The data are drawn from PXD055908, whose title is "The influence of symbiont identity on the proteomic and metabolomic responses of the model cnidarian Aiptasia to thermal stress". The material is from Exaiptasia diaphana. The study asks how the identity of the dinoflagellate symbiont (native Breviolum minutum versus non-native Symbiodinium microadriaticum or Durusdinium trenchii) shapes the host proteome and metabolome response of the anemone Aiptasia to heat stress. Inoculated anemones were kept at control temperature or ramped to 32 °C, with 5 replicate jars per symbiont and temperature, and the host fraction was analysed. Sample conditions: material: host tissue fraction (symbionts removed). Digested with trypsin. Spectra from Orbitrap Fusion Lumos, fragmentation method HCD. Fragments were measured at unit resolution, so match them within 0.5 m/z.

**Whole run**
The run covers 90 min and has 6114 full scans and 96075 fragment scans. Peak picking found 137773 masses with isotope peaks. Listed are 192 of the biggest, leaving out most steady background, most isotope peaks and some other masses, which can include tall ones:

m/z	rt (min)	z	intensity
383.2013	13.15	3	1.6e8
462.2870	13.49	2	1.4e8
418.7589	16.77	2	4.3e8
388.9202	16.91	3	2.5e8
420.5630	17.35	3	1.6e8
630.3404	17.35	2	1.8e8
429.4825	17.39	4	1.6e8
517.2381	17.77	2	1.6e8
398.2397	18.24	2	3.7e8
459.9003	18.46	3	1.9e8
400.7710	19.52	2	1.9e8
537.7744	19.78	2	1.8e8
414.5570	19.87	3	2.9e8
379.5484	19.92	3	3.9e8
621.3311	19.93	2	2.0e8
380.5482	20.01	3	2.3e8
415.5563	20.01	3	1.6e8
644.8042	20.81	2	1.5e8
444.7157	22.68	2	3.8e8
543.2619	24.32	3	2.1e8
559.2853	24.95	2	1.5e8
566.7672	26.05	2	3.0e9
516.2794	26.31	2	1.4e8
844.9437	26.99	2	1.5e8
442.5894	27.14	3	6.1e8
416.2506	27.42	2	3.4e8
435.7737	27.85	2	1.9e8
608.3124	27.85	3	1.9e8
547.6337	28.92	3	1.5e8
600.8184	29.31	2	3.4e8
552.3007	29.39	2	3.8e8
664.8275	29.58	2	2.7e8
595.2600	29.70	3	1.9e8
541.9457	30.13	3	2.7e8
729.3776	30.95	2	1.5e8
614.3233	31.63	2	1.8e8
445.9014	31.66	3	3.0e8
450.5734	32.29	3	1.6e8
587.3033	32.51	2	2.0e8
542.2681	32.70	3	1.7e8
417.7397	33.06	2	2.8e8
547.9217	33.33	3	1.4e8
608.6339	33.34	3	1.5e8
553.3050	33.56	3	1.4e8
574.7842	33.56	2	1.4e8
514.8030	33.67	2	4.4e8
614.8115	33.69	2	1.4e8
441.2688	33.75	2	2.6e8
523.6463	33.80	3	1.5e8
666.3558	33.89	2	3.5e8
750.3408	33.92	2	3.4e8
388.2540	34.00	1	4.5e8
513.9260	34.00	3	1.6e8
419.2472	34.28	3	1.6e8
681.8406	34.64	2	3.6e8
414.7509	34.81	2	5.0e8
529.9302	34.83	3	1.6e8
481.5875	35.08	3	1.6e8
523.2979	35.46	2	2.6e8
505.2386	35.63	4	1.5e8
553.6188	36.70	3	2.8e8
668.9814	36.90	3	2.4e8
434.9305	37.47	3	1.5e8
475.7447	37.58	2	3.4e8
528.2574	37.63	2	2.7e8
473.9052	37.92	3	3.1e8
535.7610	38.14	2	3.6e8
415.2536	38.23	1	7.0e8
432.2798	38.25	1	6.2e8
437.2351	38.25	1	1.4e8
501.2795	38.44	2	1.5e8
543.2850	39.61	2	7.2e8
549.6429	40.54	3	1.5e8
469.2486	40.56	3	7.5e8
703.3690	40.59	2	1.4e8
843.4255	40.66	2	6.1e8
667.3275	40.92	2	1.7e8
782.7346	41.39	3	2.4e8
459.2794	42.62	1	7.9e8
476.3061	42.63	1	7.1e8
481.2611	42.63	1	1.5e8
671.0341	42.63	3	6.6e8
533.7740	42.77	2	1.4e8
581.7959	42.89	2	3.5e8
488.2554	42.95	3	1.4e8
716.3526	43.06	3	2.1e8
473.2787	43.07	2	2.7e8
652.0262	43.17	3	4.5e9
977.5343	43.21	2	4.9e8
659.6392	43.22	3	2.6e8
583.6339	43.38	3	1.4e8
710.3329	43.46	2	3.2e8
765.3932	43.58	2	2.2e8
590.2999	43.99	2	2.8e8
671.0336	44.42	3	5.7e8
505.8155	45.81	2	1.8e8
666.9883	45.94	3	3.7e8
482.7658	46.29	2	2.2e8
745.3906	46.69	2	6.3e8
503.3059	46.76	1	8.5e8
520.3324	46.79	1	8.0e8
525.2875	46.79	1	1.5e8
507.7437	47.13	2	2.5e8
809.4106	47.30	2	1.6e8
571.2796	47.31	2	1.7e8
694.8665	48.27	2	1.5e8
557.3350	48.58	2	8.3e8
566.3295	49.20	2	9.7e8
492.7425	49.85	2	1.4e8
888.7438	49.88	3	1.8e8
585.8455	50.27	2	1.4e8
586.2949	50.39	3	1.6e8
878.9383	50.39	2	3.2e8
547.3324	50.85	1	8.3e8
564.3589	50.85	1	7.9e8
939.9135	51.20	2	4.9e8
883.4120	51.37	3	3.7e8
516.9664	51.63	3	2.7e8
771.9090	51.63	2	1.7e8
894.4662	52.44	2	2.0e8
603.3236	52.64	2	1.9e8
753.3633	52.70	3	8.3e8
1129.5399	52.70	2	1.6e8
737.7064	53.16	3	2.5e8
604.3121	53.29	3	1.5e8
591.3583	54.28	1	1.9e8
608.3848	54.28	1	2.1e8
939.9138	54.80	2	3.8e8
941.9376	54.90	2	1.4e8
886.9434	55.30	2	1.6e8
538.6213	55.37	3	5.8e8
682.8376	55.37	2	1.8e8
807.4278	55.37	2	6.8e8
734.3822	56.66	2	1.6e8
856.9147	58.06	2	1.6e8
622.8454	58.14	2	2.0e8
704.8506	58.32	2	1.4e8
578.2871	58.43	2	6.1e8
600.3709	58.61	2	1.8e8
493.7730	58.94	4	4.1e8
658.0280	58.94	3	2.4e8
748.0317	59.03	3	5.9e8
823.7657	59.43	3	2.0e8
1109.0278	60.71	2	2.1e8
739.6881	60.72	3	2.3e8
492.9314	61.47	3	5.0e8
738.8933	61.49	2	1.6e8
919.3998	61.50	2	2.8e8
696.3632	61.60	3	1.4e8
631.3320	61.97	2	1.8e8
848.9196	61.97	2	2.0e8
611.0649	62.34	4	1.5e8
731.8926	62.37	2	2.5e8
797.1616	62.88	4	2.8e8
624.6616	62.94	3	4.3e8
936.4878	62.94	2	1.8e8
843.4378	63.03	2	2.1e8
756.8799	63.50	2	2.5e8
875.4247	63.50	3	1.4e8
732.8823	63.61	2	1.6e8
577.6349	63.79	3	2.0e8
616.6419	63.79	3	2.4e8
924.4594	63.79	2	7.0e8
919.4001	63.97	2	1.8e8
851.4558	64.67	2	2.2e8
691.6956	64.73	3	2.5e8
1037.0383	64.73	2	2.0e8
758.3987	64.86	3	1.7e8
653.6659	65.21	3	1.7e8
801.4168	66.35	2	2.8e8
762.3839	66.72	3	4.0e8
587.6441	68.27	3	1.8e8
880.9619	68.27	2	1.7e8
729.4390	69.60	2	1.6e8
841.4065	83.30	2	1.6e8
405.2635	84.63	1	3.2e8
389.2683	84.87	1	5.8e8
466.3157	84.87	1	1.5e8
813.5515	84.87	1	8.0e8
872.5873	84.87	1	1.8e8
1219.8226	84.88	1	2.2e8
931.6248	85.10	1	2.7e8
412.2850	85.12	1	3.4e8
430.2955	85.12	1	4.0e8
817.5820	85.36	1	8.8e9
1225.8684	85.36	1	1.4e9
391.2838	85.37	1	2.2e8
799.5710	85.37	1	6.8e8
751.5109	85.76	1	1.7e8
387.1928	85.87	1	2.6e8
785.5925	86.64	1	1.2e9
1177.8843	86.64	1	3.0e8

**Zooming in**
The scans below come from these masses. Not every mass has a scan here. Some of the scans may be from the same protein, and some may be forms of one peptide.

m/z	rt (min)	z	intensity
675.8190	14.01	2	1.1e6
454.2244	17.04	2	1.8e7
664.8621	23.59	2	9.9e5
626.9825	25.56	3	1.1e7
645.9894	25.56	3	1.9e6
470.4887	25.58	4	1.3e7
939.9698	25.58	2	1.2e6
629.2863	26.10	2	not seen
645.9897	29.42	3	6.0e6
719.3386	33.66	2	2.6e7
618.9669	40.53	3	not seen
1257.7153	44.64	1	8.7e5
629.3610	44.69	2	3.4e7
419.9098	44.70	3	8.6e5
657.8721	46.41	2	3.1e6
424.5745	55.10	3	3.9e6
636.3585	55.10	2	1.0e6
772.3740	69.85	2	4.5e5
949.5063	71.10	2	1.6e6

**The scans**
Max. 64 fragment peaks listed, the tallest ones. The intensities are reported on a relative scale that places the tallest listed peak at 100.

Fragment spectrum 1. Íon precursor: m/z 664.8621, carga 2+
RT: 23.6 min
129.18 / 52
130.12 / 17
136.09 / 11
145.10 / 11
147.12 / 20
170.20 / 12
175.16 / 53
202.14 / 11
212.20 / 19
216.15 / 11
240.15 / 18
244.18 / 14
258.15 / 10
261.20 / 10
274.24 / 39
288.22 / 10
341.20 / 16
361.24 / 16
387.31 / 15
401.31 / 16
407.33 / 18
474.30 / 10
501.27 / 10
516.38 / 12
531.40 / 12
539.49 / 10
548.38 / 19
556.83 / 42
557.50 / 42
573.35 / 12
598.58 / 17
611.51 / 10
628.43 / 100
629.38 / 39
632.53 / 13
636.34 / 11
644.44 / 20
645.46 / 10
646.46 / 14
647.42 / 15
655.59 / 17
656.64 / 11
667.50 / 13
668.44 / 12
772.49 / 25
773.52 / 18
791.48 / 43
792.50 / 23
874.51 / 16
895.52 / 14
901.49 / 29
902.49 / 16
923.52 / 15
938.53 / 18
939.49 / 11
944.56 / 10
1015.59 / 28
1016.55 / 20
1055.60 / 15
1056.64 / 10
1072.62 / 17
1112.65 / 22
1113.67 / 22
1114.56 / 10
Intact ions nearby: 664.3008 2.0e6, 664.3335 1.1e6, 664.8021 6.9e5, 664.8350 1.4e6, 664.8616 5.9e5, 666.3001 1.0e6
Proposed peptide: KQQEEIAIDVR
How sure: favoured, 75%
Also possible: another sequence or form [outside chance, 25%]
From: E3 ubiquitin-protein ligase TRIM71-like (A0A913XNN7), if the peptide is right
Explained peaks: 175.16 (y1), 240.15 (b2-17), 274.24 (y2), 573.35 (y5), 923.52 (b8-17), 944.56 (y8), 1055.60 (b9), 1056.64 (b9 iso1), 1072.62 (y9)

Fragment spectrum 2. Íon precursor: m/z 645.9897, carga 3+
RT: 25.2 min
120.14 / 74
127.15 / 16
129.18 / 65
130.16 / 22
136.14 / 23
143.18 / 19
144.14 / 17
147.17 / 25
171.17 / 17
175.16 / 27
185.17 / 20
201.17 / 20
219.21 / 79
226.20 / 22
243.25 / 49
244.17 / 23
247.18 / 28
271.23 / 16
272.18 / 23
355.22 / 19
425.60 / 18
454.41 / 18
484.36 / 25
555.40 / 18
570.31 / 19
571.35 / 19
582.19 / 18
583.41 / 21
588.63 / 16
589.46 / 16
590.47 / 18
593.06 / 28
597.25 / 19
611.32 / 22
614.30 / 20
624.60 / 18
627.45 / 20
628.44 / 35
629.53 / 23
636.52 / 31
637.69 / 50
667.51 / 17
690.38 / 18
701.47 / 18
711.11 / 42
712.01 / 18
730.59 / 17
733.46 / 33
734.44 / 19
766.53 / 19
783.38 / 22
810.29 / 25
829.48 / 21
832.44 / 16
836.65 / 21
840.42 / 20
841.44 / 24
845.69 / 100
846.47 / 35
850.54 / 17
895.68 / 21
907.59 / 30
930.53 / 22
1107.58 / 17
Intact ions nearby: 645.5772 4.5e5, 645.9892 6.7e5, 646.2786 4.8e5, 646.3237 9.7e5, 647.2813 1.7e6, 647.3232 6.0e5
Proposed peptide: FVASSH(cam)DEVGPGIVHEAK
How sure: uncertain, 55%
Also possible: FVASSHDE(cam)VGPGIVHEAK [outside chance, 10%]; FVASSHD(cam)EVGPGIVHEAK [outside chance, 10%]; another sequence or form [outside chance, 25%]
From: UspA domain-containing protein (A0A913WZU0), if the peptide is right
Explained peaks, taking the likeliest candidate: 120.14 (immonium F), 129.18 (y1-18), 147.17 (y1), 201.17 (y2-17), 219.21 (a2), 247.18 (b2), 454.41 (y9(2+)), 484.36 (y4), 583.41 (y5), 766.53 (y14(2+)), 783.38 (b7-18), 810.29 (y15(2+)), 832.44 (y8-18), 845.69 (y16(2+)), 850.54 (y8), 895.68 (b17(2+)), 907.59 (y9), 930.53 (b8)

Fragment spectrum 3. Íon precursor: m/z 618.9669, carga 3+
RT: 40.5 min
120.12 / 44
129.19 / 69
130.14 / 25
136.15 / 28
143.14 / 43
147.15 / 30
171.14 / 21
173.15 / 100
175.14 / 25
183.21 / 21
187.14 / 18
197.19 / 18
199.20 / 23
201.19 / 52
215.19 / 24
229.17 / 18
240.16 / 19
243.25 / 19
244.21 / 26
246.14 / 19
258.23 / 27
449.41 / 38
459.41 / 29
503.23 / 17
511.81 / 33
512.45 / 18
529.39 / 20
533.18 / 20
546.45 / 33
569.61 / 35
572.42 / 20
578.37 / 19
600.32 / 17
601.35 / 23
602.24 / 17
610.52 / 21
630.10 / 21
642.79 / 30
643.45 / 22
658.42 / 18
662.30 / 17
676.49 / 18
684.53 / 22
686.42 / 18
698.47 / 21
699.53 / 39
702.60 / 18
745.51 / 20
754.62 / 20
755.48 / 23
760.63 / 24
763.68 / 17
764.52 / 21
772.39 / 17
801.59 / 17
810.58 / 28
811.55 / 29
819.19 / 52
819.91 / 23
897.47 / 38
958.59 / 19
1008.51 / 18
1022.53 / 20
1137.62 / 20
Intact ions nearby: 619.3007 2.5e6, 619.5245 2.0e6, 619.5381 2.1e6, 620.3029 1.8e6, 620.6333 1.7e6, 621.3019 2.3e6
Proposed peptide: SLQEIFDSYDKGHTSK
How sure: secure, 99%
From: SGTA homodimerisation domain-containing protein (A0A913X5A6)
Explained peaks: 120.12 (immonium F), 129.19 (y1-18), 136.15 (immonium Y), 147.15 (y1), 173.15 (a2), 183.21 (b2-18), 201.19 (b2), 511.81 (y9(2+)), 529.39 (y5), 569.61 (y10(2+)), 642.79 (y11(2+)), 699.53 (y12(2+)), 772.39 (y7), 811.55 (b14(2+)), 1022.53 (y9), 1137.62 (y10)

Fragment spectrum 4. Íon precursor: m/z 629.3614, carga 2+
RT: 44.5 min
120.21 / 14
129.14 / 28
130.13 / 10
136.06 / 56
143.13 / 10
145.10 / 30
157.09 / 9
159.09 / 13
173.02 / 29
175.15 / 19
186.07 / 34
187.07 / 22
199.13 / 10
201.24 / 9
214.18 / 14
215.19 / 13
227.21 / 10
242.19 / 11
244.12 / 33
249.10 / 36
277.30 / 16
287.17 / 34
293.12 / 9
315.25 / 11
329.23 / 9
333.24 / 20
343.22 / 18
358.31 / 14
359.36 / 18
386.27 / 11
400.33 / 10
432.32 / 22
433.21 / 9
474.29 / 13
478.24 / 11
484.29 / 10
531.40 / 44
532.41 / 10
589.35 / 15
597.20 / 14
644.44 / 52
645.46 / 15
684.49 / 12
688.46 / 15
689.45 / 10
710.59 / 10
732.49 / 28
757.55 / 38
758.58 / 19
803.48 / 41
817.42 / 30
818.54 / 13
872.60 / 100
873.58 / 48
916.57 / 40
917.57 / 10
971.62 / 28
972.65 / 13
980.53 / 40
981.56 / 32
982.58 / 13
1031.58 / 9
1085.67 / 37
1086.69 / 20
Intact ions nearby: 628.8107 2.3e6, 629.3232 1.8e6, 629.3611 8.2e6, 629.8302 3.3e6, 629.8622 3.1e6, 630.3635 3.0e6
Proposed peptide: TANVDLIVVGTR
How sure: secure, 99%
From: UspA domain-containing protein (A0A913WZU0)
Explained peaks: 145.10 (a2), 157.09 (y1-18), 173.02 (b2), 175.15 (y1), 287.17 (b3), 315.25 (y3-18), 333.24 (y3), 358.31 (a4), 386.27 (b4), 432.32 (y4), 484.29 (b5-17), 531.40 (y5), 532.41 (y5 iso1), 644.44 (y6), 645.46 (y6 iso1), 757.55 (y7), 758.58 (y7 iso1), 872.60 (y8), 873.58 (y8 iso1), 971.62 (y9), 972.65 (y9 iso1), 1085.67 (y10), 1086.69 (y10 iso1)

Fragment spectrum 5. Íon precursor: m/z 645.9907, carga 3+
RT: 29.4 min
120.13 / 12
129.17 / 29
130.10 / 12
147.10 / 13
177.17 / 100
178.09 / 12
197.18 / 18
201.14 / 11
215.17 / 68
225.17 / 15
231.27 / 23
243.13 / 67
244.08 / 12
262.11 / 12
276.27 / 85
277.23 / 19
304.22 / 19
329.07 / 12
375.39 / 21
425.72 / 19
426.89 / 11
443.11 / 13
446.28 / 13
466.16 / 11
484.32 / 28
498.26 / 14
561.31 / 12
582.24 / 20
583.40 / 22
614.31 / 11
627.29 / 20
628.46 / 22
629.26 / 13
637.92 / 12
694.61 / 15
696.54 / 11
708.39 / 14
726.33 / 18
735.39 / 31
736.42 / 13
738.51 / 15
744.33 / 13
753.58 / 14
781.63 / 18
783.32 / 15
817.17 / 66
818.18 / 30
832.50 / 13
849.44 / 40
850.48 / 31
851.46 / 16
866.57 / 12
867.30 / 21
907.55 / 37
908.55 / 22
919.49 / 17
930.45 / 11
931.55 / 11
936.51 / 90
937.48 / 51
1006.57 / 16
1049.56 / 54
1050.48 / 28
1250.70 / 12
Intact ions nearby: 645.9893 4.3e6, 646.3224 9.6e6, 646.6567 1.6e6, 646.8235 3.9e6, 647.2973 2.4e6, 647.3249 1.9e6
Proposed peptide: (cam)-FVASSHDEVGPGIVHEAK
How sure: probable, 85%
Also possible: another sequence or form [outside chance, 15%]
From: UspA domain-containing protein (A0A913WZU0)
Explained peaks: 120.13 (immonium F), 129.17 (y1-18), 147.10 (y1), 177.17 (a1), 201.14 (y2-17), 276.27 (a2), 304.22 (b2), 375.39 (b3), 484.32 (y4), 583.40 (y5), 694.61 (y13(2+)), 696.54 (y6), 753.58 (y7), 781.63 (y15(2+)), 783.32 (b7-18), 817.17 (y16(2+)), 832.50 (y8-18), 866.57 (y17(2+)), 907.55 (y9), 908.55 (y9 iso1), 930.45 (b8), 1006.57 (y10), 1250.70 (y12)

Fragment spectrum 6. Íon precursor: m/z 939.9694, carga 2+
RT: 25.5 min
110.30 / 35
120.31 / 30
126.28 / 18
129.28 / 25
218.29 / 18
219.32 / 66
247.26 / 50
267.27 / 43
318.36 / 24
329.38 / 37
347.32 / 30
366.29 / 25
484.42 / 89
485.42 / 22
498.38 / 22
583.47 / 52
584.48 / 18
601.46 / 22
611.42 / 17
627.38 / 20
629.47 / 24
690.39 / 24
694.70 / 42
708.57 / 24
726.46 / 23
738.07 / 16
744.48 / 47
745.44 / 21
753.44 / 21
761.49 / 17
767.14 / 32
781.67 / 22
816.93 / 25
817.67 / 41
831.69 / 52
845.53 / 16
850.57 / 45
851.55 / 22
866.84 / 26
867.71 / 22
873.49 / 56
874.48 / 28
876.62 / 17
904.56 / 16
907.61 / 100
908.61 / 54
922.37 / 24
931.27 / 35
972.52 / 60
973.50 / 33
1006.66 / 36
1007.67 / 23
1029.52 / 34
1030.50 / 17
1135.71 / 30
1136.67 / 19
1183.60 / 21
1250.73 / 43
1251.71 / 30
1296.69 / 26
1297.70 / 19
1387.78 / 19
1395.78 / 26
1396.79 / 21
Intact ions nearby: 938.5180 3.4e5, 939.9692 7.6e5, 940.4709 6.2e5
Compared with scan 5, this peptide measures about 57.03 Da lighter. The peaks in common include scan 5's y5, y7, y9, y10, y12, y13(2+), y15(2+) and y16(2+). Shifted by that mass: that scan's b2 to 247.26, b3 to 318.36, b8 to 873.49.
Proposed peptide: FVASSHDEVGPGIVHEAK
How sure: secure, 99%
From: UspA domain-containing protein (A0A913WZU0)
Explained peaks: 110.30 (immonium H), 129.28 (y1-18), 218.29 (y2), 219.32 (a2), 247.26 (b2), 318.36 (b3), 347.32 (y3), 484.42 (y4), 485.42 (y4 iso1), 583.47 (y5), 584.48 (y5 iso1), 601.46 (a6), 611.42 (b6-18), 629.47 (b6), 694.70 (y13(2+)), 726.46 (b7-18), 738.07 (y14(2+)), 744.48 (b7), 745.44 (b7 iso1), 753.44 (y7), 767.14 (b15(2+)), 781.67 (y15(2+)), 816.93 (y16(2+)), 831.69 (b16(2+)), 845.53 (a8), 850.57 (y8), 851.55 (y8 iso1), 873.49 (b8), 874.48 (b8 iso1), 907.61 (y9), 908.61 (y9 iso1), 931.27 (precursor-18(2+)), 972.52 (b9), 973.50 (b9 iso1), 1006.66 (y10), 1007.67 (y10 iso1), 1029.52 (b10), 1030.50 (b10 iso1), 1135.71 (y11), 1136.67 (y11 iso1), 1183.60 (b12), 1250.73 (y12), 1251.71 (y12 iso1), 1296.69 (b13), 1297.70 (b13 iso1), 1387.78 (y13), 1395.78 (b14), 1396.79 (b14 iso1)

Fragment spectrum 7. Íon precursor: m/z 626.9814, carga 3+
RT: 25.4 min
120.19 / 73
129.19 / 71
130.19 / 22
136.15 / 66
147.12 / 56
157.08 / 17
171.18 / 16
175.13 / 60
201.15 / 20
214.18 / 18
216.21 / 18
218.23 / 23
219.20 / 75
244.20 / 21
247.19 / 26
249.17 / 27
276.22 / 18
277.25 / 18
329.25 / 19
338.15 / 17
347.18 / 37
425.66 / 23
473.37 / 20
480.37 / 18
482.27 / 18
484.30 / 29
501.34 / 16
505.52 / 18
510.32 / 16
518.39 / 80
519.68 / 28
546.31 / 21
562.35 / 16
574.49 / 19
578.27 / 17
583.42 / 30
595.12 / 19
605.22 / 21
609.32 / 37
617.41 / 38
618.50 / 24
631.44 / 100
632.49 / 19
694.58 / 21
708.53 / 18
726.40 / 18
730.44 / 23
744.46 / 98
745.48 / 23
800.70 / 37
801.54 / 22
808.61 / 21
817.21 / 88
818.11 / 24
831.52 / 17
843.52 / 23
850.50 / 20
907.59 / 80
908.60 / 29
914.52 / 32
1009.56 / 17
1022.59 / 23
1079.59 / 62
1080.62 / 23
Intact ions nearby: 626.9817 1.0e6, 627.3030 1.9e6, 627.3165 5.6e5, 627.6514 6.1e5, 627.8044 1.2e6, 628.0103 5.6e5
Same neutral mass as scan 6, in a different charge state and at about the same time. The peaks in common include that scan's y2, y3, y4, y5, y8, y9, y13(2+) and y16(2+).
Proposed peptide: FVASSHDEVGPGIVHEAK
How sure: secure, 99%
From: UspA domain-containing protein (A0A913WZU0)
Explained peaks: 120.19 (immonium F), 129.19 (y1-18), 147.12 (y1), 201.15 (y2-17), 218.23 (y2), 219.20 (a2), 247.19 (b2), 329.25 (y3-18), 347.18 (y3), 484.30 (y4), 583.42 (y5), 694.58 (y13(2+)), 726.40 (b7-18), 744.46 (b7), 745.48 (b7 iso1), 817.21 (y16(2+)), 831.52 (b16(2+)), 850.50 (y8), 907.59 (y9), 908.60 (y9 iso1)

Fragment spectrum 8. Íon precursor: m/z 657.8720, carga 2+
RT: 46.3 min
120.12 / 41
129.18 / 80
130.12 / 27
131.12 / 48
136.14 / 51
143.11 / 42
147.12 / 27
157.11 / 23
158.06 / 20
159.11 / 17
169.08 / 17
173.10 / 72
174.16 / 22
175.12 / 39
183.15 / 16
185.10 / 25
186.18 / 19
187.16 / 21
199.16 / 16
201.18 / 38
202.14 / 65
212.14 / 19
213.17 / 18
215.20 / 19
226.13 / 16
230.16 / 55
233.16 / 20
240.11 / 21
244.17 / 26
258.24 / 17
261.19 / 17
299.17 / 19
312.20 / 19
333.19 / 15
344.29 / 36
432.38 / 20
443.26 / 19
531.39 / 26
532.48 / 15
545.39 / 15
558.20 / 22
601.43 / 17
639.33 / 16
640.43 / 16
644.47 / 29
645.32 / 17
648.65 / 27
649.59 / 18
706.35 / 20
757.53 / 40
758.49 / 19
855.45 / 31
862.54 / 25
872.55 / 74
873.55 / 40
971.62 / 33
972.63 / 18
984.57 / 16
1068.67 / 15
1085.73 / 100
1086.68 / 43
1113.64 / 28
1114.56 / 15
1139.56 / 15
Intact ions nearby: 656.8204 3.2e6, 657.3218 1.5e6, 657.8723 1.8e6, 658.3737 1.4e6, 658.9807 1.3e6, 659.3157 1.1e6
Compared with scan 4, the neutral mass is about 57.02 Da heavier. Shared peaks include that scan's y3, y4, y5, y6, y7, y8, y9 and y10. Moved by the same mass: scan 4's b2 to 230.16, b3 to 344.29, b4 to 443.26.
Proposed peptide: (cam)-TANVDLIVVGTR
How sure: probable, 90%
From: UspA domain-containing protein (A0A913WZU0)
Explained peaks: 131.12 (a1), 157.11 (y1-18), 159.11 (b1), 175.12 (y1), 202.14 (a2), 212.14 (b2-18), 230.16 (b2), 258.24 (y2-18), 333.19 (y3), 344.29 (b3), 432.38 (y4), 443.26 (b4), 531.39 (y5), 558.20 (b5), 644.47 (y6), 757.53 (y7), 758.49 (y7 iso1), 872.55 (y8), 873.55 (y8 iso1), 971.62 (y9), 972.63 (y9 iso1), 1068.67 (y10-17), 1085.73 (y10), 1086.68 (y10 iso1)

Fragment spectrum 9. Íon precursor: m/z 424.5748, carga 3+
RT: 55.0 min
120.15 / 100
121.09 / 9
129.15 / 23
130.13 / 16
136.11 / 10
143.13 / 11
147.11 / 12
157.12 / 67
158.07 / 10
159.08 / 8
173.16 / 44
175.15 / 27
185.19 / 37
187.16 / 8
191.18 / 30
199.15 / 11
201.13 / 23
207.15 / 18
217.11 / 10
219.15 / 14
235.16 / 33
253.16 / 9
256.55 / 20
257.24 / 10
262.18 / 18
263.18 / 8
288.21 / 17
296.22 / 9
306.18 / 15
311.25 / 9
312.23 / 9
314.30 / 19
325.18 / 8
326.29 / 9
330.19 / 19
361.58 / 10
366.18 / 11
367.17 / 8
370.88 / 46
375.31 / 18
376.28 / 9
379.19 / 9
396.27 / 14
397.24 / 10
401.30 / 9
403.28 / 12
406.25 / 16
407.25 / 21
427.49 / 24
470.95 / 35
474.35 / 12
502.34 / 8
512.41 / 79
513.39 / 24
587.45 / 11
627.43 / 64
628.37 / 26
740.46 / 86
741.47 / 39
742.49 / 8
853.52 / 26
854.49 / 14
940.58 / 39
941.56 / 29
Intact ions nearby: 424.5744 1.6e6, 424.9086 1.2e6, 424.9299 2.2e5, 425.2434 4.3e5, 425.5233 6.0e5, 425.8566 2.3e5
Proposed peptide: LAFSILDHLSR
How sure: secure, 99%
From: SGTA homodimerisation domain-containing protein (A0A913X5A6)
Explained peaks: 120.15 (immonium F), 157.12 (y1-18 or a2), 175.15 (y1), 185.19 (b2), 262.18 (y2), 370.88 (y6(2+)), 375.31 (y3), 401.30 (b4-18), 427.49 (y7(2+)), 470.95 (y8(2+)), 512.41 (y4), 513.39 (y4 iso1), 627.43 (y5), 628.37 (y5 iso1), 740.46 (y6), 741.47 (y6 iso1), 853.52 (y7), 854.49 (y7 iso1), 940.58 (y8), 941.56 (y8 iso1)

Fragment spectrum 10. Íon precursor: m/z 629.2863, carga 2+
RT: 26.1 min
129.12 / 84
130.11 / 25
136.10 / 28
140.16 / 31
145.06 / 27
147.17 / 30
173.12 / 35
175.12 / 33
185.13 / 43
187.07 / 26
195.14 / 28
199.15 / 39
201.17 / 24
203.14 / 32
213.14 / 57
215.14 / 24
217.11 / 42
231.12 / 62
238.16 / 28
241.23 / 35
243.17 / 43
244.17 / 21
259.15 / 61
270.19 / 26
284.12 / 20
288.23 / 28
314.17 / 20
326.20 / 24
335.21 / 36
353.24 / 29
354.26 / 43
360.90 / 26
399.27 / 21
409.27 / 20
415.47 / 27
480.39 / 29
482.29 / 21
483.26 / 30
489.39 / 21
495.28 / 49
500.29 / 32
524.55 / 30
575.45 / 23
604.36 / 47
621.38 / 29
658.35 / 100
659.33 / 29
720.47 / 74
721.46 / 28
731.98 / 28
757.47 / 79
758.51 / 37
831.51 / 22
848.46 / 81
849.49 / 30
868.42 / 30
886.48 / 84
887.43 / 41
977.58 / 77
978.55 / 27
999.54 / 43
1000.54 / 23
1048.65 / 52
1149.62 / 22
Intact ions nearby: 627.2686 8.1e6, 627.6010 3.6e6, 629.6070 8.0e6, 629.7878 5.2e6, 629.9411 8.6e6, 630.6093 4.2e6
Proposed peptide: EEIEVYC(cam)TSK
How sure: secure, 99%
From: UspA domain-containing protein (A0A913WZU0)
Explained peaks: 129.12 (y1-18), 136.10 (immonium Y), 147.17 (y1), 231.12 (a2), 241.23 (b2-18), 259.15 (b2), 335.21 (y3), 354.26 (b3-18), 483.26 (b4-18), 495.28 (y4), 500.29 (y8(2+)), 658.35 (y5), 659.33 (y5 iso1), 757.47 (y6), 758.51 (y6 iso1), 886.48 (y7), 887.43 (y7 iso1), 999.54 (y8), 1000.54 (y8 iso1)

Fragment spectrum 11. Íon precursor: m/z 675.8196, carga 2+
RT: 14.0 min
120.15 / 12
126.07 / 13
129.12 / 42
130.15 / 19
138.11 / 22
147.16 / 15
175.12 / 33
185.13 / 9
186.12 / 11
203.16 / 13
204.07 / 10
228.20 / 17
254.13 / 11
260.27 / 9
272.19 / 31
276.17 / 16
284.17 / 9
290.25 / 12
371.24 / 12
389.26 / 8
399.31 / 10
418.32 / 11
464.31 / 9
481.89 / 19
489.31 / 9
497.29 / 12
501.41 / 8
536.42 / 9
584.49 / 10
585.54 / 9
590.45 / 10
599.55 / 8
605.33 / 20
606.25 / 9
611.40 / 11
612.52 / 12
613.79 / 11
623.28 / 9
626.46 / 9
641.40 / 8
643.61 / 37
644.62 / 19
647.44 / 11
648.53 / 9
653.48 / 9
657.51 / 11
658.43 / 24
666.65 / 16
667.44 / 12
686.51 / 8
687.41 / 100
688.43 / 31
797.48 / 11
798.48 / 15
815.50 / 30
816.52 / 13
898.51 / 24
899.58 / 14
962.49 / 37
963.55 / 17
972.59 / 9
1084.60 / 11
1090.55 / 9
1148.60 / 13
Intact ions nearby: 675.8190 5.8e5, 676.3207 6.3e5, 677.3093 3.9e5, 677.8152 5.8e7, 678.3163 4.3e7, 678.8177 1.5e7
Proposed peptide: TTSVM(ox)QPTAQDR
How sure: secure, 99%
From: SGTA homodimerisation domain-containing protein (A0A913X5A6)
Explained peaks: 175.12 (a2 or y1), 185.13 (b2-18), 203.16 (b2), 272.19 (b3-18), 290.25 (y2 or b3), 371.24 (b4-18), 389.26 (b4), 418.32 (y3), 481.89 (y8(2+)), 489.31 (y4), 536.42 (b5), 590.45 (y5), 687.41 (y6), 688.43 (y6 iso1), 797.48 (y7-18), 815.50 (y7), 816.52 (y7 iso1), 962.49 (y8), 963.55 (y8 iso1), 1148.60 (y10)

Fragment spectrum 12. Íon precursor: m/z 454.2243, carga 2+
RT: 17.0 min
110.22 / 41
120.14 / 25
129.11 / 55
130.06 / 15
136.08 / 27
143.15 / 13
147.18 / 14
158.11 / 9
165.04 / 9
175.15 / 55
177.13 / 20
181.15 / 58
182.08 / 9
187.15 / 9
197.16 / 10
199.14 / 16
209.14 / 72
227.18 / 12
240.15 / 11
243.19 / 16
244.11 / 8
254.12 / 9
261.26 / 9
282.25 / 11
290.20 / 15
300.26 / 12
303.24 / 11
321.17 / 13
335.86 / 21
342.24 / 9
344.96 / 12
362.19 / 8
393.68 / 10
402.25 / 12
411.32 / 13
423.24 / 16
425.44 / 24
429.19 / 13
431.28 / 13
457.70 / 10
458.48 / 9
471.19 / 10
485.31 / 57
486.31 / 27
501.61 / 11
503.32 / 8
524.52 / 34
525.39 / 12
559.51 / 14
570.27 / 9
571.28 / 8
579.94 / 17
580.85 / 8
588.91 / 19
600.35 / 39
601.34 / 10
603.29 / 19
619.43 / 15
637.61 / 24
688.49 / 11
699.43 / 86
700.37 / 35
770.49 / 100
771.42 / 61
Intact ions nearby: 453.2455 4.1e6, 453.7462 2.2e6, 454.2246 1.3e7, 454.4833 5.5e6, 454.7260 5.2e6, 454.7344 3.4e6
Proposed peptide: HAVDFYR
How sure: secure, 99%
From: UspA domain-containing protein (A0A913WZU0)
Explained peaks: 120.14 (immonium F), 136.08 (immonium Y), 158.11 (y1-17), 175.15 (y1), 181.15 (a2), 209.14 (b2), 290.20 (b3-18), 321.17 (y2-17), 423.24 (b4), 485.31 (y3), 570.27 (b5), 600.35 (y4), 601.34 (y4 iso1), 699.43 (y5), 700.37 (y5 iso1), 770.49 (y6), 771.42 (y6 iso1)

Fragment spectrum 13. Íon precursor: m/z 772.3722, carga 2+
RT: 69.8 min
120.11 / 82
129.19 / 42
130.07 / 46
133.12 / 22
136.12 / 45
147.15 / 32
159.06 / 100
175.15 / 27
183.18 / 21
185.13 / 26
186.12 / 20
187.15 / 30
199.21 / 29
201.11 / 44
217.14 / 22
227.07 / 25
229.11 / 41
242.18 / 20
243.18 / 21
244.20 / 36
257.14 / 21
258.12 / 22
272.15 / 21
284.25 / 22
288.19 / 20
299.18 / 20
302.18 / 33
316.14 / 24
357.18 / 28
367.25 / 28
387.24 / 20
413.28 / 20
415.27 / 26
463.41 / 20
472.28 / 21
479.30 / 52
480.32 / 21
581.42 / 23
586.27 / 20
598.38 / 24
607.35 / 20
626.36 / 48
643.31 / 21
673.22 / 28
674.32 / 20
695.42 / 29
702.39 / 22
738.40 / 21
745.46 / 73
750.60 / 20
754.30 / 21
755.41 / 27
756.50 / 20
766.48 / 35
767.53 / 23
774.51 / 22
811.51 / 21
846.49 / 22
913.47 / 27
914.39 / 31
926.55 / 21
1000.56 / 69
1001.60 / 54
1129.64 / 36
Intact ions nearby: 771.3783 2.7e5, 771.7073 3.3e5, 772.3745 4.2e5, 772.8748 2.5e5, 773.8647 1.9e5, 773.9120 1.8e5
Proposed peptide: LDWESFANTLGYK
How sure: secure, 99%
From: beta-N-acetylhexosaminidase (A0A913Y0Q0)
Explained peaks: 120.11 (immonium F), 129.19 (y1-18), 136.12 (immonium Y), 147.15 (y1), 159.06 (immonium W), 201.11 (a2), 229.11 (b2), 367.25 (y3), 387.24 (a3), 415.27 (b3), 480.32 (y4), 581.42 (y5), 695.42 (y6), 766.48 (y7), 767.53 (y7 iso1), 913.47 (y8), 1000.56 (y9), 1001.60 (y9 iso1), 1129.64 (y10)

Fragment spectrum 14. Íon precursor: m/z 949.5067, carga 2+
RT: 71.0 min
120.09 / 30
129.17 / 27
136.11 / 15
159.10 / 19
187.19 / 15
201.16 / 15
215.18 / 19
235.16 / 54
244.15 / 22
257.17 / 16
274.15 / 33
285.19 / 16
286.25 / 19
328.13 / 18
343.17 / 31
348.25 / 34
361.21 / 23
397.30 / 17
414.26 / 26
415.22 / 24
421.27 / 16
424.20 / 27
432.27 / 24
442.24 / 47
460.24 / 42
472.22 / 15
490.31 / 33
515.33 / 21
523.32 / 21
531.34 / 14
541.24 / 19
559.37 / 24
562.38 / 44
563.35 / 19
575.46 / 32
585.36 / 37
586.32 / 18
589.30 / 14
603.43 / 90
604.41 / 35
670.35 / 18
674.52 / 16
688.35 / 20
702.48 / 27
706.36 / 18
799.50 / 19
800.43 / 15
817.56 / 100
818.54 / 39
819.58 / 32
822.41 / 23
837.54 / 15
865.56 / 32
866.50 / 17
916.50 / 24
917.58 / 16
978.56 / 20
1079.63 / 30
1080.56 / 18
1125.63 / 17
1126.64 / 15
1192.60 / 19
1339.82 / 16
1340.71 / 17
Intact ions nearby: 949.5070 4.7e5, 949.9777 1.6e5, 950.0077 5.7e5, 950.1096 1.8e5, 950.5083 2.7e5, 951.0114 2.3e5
Proposed peptide: TGDSVVFIYVPGTPHLPV
How sure: secure, 99%
From: UspA domain-containing protein (A0A913WZU0)
Explained peaks: 120.09 (immonium F), 136.11 (immonium Y), 159.10 (b2), 215.18 (y2), 257.17 (b3-17), 274.15 (b3), 328.13 (y3), 343.17 (b4-18), 361.21 (b4), 432.27 (a5), 442.24 (b5-18), 460.24 (b5), 531.34 (a6), 541.24 (b6-18), 559.37 (b6), 562.38 (y5), 563.35 (y5 iso1), 670.35 (y12(2+)), 688.35 (b7-18), 702.48 (y7-18), 706.36 (b7), 799.50 (y8-18), 817.56 (y8), 818.54 (y8 iso1), 916.50 (y9), 917.58 (y9 iso1), 1079.63 (y10), 1080.56 (y10 iso1), 1192.60 (y11), 1339.82 (y12)

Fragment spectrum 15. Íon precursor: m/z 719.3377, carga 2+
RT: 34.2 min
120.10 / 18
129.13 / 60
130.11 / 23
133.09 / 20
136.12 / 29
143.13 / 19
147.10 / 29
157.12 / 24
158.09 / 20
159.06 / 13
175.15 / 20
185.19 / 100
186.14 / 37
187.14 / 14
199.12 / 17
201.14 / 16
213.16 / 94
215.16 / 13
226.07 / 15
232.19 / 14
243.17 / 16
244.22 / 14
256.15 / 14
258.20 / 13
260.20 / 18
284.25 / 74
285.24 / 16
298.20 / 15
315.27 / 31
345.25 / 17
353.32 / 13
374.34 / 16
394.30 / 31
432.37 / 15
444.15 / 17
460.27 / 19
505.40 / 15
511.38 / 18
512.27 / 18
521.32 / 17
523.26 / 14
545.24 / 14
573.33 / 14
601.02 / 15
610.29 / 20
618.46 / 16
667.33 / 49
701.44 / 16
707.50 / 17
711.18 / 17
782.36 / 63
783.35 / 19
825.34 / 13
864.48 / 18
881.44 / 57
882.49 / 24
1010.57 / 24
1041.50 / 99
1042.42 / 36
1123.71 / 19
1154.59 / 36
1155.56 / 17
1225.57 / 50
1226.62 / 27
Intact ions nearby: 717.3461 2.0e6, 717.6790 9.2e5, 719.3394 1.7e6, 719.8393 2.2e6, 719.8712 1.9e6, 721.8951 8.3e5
Proposed peptide: VIAIC(cam)VDGSEC(cam)SK
How sure: secure, 99%
From: UspA domain-containing protein (A0A913WZU0)
Explained peaks: 129.13 (y1-18), 147.10 (y1), 185.19 (a2), 213.16 (b2), 256.15 (a3), 284.25 (b3), 394.30 (y3), 521.32 (y9(2+)), 523.26 (y4), 610.29 (y5), 667.33 (y6), 782.36 (y7), 783.35 (y7 iso1), 881.44 (y8), 882.49 (y8 iso1), 1041.50 (y9), 1042.42 (y9 iso1), 1154.59 (y10), 1155.56 (y10 iso1), 1225.57 (y11), 1226.62 (y11 iso1)

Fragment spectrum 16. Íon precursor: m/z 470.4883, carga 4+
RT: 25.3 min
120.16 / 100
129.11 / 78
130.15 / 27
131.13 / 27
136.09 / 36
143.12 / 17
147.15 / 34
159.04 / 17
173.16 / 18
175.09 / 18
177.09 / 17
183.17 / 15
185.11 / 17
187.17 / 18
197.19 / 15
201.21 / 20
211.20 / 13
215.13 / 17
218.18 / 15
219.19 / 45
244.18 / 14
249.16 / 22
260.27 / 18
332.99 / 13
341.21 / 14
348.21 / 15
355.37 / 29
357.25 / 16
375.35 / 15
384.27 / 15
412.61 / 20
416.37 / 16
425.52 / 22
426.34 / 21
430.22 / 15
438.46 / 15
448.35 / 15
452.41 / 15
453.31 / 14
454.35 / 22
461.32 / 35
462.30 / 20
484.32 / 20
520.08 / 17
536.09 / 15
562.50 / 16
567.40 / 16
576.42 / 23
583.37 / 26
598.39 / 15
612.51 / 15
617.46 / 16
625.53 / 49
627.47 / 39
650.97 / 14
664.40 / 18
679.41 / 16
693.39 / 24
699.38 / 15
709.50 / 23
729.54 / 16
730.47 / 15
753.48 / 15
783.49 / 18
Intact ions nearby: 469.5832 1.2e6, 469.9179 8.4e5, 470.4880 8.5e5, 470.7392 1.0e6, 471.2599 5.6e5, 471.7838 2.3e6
Same neutral mass as scan 6, at another charge and at about the same time. Shared peaks include that scan's y2, y4, y5 and y7.
Proposed peptide: FVASSHDEVGPGIVHEAK
How sure: secure, 98%
From: UspA domain-containing protein (A0A913WZU0)
Explained peaks: 120.16 (immonium F), 129.11 (y1-18), 147.15 (y1), 218.18 (y2), 219.19 (a2), 454.35 (y9(2+)), 484.32 (y4), 583.37 (y5), 625.53 (y12(2+)), 753.48 (y7)

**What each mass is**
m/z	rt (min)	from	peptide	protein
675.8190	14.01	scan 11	TTSVM(ox)QPTAQDR	SGTA homodimerisation domain-containing protein (A0A913X5A6)
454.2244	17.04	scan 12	HAVDFYR	UspA domain-containing protein (A0A913WZU0)
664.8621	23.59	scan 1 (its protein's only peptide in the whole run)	KQQEEIAIDVR (uncertain)	E3 ubiquitin-protein ligase TRIM71-like (A0A913XNN7), if the peptide is right (rests on one peptide)
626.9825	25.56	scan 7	FVASSHDEVGPGIVHEAK	UspA domain-containing protein (A0A913WZU0)
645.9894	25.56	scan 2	FVASSH(cam)DEVGPGIVHEAK (uncertain)	UspA domain-containing protein (A0A913WZU0), if the peptide is right
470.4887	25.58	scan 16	FVASSHDEVGPGIVHEAK	UspA domain-containing protein (A0A913WZU0)
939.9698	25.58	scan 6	FVASSHDEVGPGIVHEAK	UspA domain-containing protein (A0A913WZU0)
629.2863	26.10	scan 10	EEIEVYC(cam)TSK	UspA domain-containing protein (A0A913WZU0)
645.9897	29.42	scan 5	(cam)-FVASSHDEVGPGIVHEAK	UspA domain-containing protein (A0A913WZU0)
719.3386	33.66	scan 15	VIAIC(cam)VDGSEC(cam)SK	UspA domain-containing protein (A0A913WZU0)
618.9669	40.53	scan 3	SLQEIFDSYDKGHTSK	SGTA homodimerisation domain-containing protein (A0A913X5A6)
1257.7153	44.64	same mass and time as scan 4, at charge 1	TANVDLIVVGTR	UspA domain-containing protein (A0A913WZU0)
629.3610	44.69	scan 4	TANVDLIVVGTR	UspA domain-containing protein (A0A913WZU0)
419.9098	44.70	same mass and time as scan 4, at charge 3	TANVDLIVVGTR	UspA domain-containing protein (A0A913WZU0)
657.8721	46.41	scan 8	(cam)-TANVDLIVVGTR	UspA domain-containing protein (A0A913WZU0)
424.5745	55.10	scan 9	LAFSILDHLSR	SGTA homodimerisation domain-containing protein (A0A913X5A6)
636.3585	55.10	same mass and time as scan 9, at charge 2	LAFSILDHLSR	SGTA homodimerisation domain-containing protein (A0A913X5A6)
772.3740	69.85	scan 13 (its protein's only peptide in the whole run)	LDWESFANTLGYK	beta-N-acetylhexosaminidase (A0A913Y0Q0) (rests on one peptide)
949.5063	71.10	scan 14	TGDSVVFIYVPGTPHLPV	UspA domain-containing protein (A0A913WZU0)

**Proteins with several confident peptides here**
- Scans 3, 9 and 11: 3 peptides of SGTA homodimerisation domain-containing protein (A0A913X5A6). These scans cover residues 7-17 and 59-86 of its 337 residues.
- Scans 4, 5, 6, 7, 8, 10, 12, 14, 15 and 16: 6 peptides of UspA domain-containing protein (A0A913WZU0). These scans cover residues 6-25, 31-48, 74-83 and 98-127 of its 161 residues. Scan 2 may belong here too.